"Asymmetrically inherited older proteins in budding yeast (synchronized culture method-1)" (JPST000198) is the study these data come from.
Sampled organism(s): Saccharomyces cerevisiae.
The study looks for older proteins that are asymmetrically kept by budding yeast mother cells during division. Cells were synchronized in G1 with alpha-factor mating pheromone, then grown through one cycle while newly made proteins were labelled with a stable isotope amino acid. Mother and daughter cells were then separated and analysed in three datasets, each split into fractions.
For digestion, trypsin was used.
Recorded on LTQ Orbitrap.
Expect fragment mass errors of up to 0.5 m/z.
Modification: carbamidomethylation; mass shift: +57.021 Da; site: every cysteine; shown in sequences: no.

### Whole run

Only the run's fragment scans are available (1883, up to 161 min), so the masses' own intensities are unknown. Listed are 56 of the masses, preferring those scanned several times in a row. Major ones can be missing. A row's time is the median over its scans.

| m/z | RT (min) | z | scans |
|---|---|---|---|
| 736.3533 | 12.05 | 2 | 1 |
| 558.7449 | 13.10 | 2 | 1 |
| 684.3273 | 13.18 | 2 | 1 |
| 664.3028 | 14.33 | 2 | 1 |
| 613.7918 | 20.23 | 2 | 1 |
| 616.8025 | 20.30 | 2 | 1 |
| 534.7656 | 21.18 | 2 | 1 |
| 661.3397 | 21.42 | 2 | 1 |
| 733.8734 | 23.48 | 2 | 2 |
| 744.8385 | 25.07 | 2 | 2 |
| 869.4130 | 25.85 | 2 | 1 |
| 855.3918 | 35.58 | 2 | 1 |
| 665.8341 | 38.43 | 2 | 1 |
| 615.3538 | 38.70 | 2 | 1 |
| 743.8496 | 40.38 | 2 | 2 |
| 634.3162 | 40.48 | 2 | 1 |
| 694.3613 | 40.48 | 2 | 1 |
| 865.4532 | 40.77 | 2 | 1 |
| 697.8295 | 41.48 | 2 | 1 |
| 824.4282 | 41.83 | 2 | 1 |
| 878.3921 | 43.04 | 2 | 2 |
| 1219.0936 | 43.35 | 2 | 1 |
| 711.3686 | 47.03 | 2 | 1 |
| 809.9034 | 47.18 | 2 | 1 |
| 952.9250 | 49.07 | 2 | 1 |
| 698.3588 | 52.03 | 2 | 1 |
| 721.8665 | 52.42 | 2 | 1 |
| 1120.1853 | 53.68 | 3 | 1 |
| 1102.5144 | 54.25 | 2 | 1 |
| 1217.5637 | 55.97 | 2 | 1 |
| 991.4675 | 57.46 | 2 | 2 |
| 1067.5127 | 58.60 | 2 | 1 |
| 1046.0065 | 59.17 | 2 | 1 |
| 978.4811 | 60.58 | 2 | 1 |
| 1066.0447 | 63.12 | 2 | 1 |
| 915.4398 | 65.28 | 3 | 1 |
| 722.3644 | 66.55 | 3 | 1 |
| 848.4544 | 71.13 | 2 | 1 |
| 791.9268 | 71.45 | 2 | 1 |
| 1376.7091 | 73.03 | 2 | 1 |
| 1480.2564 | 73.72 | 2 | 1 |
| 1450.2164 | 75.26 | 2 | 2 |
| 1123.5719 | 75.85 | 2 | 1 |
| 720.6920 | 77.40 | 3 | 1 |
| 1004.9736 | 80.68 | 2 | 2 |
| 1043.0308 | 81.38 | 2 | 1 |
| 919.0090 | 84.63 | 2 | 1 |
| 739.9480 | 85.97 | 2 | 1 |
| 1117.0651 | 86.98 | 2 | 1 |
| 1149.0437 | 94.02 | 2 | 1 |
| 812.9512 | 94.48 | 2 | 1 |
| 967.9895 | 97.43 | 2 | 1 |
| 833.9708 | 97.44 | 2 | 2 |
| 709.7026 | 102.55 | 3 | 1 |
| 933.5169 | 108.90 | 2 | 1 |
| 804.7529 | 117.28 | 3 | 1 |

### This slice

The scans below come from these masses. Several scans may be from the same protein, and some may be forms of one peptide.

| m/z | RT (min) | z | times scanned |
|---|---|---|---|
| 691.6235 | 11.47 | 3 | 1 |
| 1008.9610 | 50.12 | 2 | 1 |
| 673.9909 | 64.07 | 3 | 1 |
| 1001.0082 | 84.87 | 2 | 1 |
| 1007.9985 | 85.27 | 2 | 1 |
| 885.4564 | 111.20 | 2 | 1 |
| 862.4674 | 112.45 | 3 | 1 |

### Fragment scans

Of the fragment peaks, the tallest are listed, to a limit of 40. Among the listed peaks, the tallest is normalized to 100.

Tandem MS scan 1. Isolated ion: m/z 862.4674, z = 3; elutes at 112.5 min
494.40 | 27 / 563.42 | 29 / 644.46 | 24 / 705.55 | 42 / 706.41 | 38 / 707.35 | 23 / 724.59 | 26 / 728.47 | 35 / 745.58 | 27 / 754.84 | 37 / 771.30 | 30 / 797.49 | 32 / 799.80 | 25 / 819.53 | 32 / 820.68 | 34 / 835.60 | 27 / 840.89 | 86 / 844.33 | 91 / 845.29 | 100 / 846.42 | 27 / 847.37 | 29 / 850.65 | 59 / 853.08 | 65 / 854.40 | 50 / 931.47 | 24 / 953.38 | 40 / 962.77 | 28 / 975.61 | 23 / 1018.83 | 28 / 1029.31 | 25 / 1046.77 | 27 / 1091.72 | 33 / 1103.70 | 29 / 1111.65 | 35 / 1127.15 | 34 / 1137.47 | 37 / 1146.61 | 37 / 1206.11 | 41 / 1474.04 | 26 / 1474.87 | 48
Fragment annotation:
- 563.42: b11++
- 644.46: y6 or b6
- 728.47: y21+++ or b7-NH3
- 745.58: b7
- 799.80: y23+++
- 844.33: b8
- 931.47: b9
- 962.77: b19-H2O++ or y19-H2O++
- 1127.15: b22++
- 1206.11: b24++
Match: STTIIQTVSPPSPPLDVHATPLASR
Posterior probability: 0.90
Close rivals: none
Protein: Homeobox protein YOX1 (YOX1, P34161)

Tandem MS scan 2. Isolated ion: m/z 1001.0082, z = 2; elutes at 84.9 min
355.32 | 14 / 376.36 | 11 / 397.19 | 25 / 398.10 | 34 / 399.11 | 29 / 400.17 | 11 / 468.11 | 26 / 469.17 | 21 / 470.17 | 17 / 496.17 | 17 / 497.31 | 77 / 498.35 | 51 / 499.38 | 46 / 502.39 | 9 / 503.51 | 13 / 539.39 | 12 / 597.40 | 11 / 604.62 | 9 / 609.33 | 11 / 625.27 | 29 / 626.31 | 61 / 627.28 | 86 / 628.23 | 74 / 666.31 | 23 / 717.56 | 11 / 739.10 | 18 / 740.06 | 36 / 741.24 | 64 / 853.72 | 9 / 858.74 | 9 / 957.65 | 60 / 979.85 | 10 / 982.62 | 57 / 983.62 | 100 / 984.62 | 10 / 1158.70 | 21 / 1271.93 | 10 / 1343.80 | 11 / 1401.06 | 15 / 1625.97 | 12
Fragment annotation: none
Match: not identified

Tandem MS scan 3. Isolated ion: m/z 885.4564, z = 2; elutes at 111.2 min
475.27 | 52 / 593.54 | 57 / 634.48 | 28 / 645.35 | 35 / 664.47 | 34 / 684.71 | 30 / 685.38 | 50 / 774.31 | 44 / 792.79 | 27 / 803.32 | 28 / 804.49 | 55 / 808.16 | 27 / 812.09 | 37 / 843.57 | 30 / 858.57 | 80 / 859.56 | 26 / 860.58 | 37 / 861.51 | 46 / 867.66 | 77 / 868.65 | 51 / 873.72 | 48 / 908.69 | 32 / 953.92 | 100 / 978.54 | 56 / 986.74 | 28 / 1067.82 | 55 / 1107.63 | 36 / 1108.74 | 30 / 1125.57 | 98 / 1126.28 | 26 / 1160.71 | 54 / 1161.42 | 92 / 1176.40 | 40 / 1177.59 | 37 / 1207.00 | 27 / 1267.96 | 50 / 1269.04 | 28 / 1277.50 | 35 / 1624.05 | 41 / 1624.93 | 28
Fragment annotation:
- 645.35: b6-H2O
- 664.47: y5
- 1107.63: y9
- 1108.74: y9 M+1
Match: YTIEGVDNTINQFKK
Posterior probability: 0.90
Close rivals: none
Protein: ISWI one complex protein 3 (IOC3, P43596)

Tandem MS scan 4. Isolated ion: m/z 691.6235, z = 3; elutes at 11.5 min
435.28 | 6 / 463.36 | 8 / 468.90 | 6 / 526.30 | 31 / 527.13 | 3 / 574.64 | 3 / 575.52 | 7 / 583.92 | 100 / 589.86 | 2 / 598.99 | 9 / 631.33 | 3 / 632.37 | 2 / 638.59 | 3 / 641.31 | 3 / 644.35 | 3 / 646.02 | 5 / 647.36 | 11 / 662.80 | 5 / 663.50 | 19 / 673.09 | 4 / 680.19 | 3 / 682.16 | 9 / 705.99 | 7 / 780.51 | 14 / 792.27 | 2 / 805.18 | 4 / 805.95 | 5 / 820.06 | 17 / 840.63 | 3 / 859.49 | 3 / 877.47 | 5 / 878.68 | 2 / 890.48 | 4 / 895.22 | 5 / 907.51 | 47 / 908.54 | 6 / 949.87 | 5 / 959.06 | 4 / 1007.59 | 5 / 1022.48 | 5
Fragment annotation:
- 435.28: b3
- 463.36: y3
- 526.30: y8++
- 583.92: y9++
- 589.86: b9++
- 647.36: b10++
- 663.50: b5
- 682.16: b11-H2O++
- 705.99: y11++
- 780.51: y6
- 805.95: b13++
- 820.06: y13++
- 890.48: b7-NH3
- 907.51: b7
- 908.54: b7 M+1
- 959.06: y15++
- 1022.48: b8
Match: RYDIDEDDRDSTECQR
Posterior probability: 0.99
Close rivals: none
Protein: Box C/D snoRNA protein 1 (BCD1, P38772)

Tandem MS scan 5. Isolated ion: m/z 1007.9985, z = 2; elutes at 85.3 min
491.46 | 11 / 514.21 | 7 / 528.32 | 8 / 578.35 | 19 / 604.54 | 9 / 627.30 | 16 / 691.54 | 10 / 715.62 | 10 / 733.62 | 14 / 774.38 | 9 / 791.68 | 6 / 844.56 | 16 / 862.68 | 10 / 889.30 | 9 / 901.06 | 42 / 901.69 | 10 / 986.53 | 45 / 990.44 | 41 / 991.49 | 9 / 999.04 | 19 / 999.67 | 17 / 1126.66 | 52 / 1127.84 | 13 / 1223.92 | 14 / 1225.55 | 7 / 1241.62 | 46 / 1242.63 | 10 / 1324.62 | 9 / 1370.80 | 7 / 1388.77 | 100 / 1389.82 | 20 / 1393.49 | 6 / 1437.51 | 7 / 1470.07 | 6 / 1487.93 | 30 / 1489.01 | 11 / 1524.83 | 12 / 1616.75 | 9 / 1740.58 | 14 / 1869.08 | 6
Fragment annotation:
- 491.46: y4
- 528.32: b5
- 604.54: y5
- 627.30: b6
- 715.62: y6-H2O
- 733.62: y6
- 774.38: b7
- 844.56: y7-H2O or y14++
- 862.68: y7
- 889.30: b8
- 901.06: y15++
- 990.44: b9
- 991.49: b9 M+1
- 999.04: prec-H2O++
- 1126.66: y9
- 1127.84: y9 M+1
- 1241.62: y10
- 1242.63: y10 M+1
- 1370.80: y11-H2O
- 1388.77: y11
- 1389.82: y11 M+1
- 1393.49: b12-H2O
- 1487.93: y12
- 1489.01: y12 M+1
- 1524.83: b13
- 1616.75: y13
- 1869.08: b16
Match: VDIAEVFDTYEEITDKK
Posterior probability: 0.99
Close rivals: none
Protein: rRNA biogenesis protein RRP5 (RRP5, Q05022)

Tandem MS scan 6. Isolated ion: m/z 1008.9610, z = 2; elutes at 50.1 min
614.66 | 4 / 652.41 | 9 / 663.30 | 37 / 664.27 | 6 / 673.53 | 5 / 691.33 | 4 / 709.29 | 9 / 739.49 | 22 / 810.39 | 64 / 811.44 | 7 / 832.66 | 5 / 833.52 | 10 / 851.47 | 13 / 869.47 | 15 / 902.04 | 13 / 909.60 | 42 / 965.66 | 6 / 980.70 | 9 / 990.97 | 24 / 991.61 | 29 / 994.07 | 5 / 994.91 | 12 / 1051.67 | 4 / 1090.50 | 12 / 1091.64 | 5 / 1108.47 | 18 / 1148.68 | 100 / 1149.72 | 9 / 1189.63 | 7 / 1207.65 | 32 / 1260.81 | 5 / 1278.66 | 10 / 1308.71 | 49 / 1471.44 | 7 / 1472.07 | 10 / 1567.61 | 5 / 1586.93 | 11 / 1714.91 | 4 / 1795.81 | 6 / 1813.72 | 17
Fragment annotation:
- 652.41: y6
- 691.33: b6-H2O
- 709.29: b6
- 739.49: y7
- 810.39: y8
- 811.44: y8 M+1
- 851.47: b7-H2O
- 869.47: b7
- 902.04: y17++
- 909.60: y9
- 980.70: y10
- 1051.67: y11
- 1090.50: b10-H2O
- 1091.64: b10-H2O M+1
- 1108.47: b10
- 1148.68: y12
- 1149.72: y12 M+1
- 1189.63: b11-H2O
- 1207.65: b11
- 1260.81: b12-H2O
- 1278.66: b12
- 1308.71: y13
- 1567.61: b15
- 1586.93: y15
- 1714.91: b16
- 1795.81: b17-H2O
- 1813.72: b17
Match: ITSEDYCPAAVASSDFVGK
Posterior probability: 0.99
Close rivals: none
Protein: Arginyl-tRNA--protein transferase 1 (ATE1, P16639)

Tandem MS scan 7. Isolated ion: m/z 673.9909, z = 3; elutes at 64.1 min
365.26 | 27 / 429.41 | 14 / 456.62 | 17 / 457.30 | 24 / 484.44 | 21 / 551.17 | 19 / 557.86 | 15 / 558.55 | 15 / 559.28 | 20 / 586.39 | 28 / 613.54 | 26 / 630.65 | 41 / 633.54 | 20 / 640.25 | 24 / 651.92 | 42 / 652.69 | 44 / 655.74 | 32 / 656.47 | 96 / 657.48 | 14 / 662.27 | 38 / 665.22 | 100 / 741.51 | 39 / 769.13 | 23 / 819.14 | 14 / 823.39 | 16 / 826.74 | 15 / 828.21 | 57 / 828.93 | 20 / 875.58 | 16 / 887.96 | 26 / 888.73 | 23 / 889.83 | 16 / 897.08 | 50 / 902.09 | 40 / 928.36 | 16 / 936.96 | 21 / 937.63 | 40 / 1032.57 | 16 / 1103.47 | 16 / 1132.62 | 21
Fragment annotation:
- 557.86: y10-H2O++
- 937.63: b18++
- 1103.47: b11
- 1132.62: y10
Match: RSNPTSASSSQSELSEQPK
Posterior probability: 0.45
Close rivals: anything else - 0.55
Protein: 6-phosphofructo-2-kinase 1 (PFK26, P40433), if the peptide is right

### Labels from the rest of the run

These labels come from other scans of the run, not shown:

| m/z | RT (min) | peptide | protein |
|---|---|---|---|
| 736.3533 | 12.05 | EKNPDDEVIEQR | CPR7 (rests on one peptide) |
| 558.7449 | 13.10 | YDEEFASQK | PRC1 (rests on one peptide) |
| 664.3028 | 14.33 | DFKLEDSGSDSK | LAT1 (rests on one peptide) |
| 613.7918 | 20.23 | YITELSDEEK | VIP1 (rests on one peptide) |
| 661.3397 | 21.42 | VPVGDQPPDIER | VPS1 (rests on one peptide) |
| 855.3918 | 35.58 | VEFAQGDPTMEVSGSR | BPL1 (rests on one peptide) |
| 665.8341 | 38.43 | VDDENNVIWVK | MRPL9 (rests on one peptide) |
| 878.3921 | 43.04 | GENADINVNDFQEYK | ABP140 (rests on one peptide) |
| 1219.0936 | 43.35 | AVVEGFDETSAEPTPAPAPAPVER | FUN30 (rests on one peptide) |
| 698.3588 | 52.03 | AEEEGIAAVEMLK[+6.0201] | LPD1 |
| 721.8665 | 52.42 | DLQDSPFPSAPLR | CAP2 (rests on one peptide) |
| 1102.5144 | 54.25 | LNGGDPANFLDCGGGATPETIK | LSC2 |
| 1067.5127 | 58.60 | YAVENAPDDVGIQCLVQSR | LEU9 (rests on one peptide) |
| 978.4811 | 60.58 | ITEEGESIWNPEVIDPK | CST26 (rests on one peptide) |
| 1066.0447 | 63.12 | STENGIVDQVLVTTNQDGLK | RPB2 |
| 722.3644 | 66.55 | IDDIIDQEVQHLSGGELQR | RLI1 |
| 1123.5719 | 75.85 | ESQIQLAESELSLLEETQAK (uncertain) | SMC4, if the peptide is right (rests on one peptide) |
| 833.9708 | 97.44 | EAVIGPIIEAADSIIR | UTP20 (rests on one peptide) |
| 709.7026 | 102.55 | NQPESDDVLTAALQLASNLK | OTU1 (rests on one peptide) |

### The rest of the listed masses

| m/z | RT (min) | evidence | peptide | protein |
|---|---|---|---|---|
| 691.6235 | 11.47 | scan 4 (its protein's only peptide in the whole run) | RYDIDEDDRDSTECQR | BCD1 (rests on one peptide) |
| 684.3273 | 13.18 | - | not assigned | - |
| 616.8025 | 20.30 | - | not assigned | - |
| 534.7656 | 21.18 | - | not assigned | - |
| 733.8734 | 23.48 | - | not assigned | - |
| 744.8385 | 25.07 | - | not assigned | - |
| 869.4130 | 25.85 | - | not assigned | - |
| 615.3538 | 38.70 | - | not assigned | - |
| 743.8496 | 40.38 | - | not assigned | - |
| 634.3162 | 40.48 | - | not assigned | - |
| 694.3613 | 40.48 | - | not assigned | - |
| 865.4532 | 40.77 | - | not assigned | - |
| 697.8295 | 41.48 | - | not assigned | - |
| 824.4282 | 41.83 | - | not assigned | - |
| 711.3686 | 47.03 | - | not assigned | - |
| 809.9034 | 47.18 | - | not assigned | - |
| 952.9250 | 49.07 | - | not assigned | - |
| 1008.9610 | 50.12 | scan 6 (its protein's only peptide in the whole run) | ITSEDYCPAAVASSDFVGK | ATE1 (rests on one peptide) |
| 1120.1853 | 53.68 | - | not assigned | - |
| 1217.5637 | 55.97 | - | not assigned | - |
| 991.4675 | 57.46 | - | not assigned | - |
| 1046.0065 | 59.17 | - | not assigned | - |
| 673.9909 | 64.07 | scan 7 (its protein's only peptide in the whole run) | RSNPTSASSSQSELSEQPK (only a guess) | PFK26, if the peptide is right (rests on one peptide) |
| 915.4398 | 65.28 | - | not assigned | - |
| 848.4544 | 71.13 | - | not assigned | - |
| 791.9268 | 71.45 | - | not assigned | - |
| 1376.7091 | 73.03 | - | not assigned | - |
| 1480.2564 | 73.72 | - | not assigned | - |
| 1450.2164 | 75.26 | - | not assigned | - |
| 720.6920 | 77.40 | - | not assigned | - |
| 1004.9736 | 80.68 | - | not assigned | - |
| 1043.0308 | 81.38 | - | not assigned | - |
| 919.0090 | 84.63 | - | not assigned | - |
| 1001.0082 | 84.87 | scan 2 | not assigned | - |
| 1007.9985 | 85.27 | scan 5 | VDIAEVFDTYEEITDKK | RRP5 |
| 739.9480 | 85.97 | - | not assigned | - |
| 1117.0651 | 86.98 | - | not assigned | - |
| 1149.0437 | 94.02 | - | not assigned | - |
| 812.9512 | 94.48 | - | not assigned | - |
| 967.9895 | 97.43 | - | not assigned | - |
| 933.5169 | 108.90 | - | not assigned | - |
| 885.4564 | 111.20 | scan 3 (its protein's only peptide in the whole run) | YTIEGVDNTINQFKK | IOC3 (rests on one peptide) |
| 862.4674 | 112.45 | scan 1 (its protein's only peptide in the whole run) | STTIIQTVSPPSPPLDVHATPLASR | YOX1 (rests on one peptide) |
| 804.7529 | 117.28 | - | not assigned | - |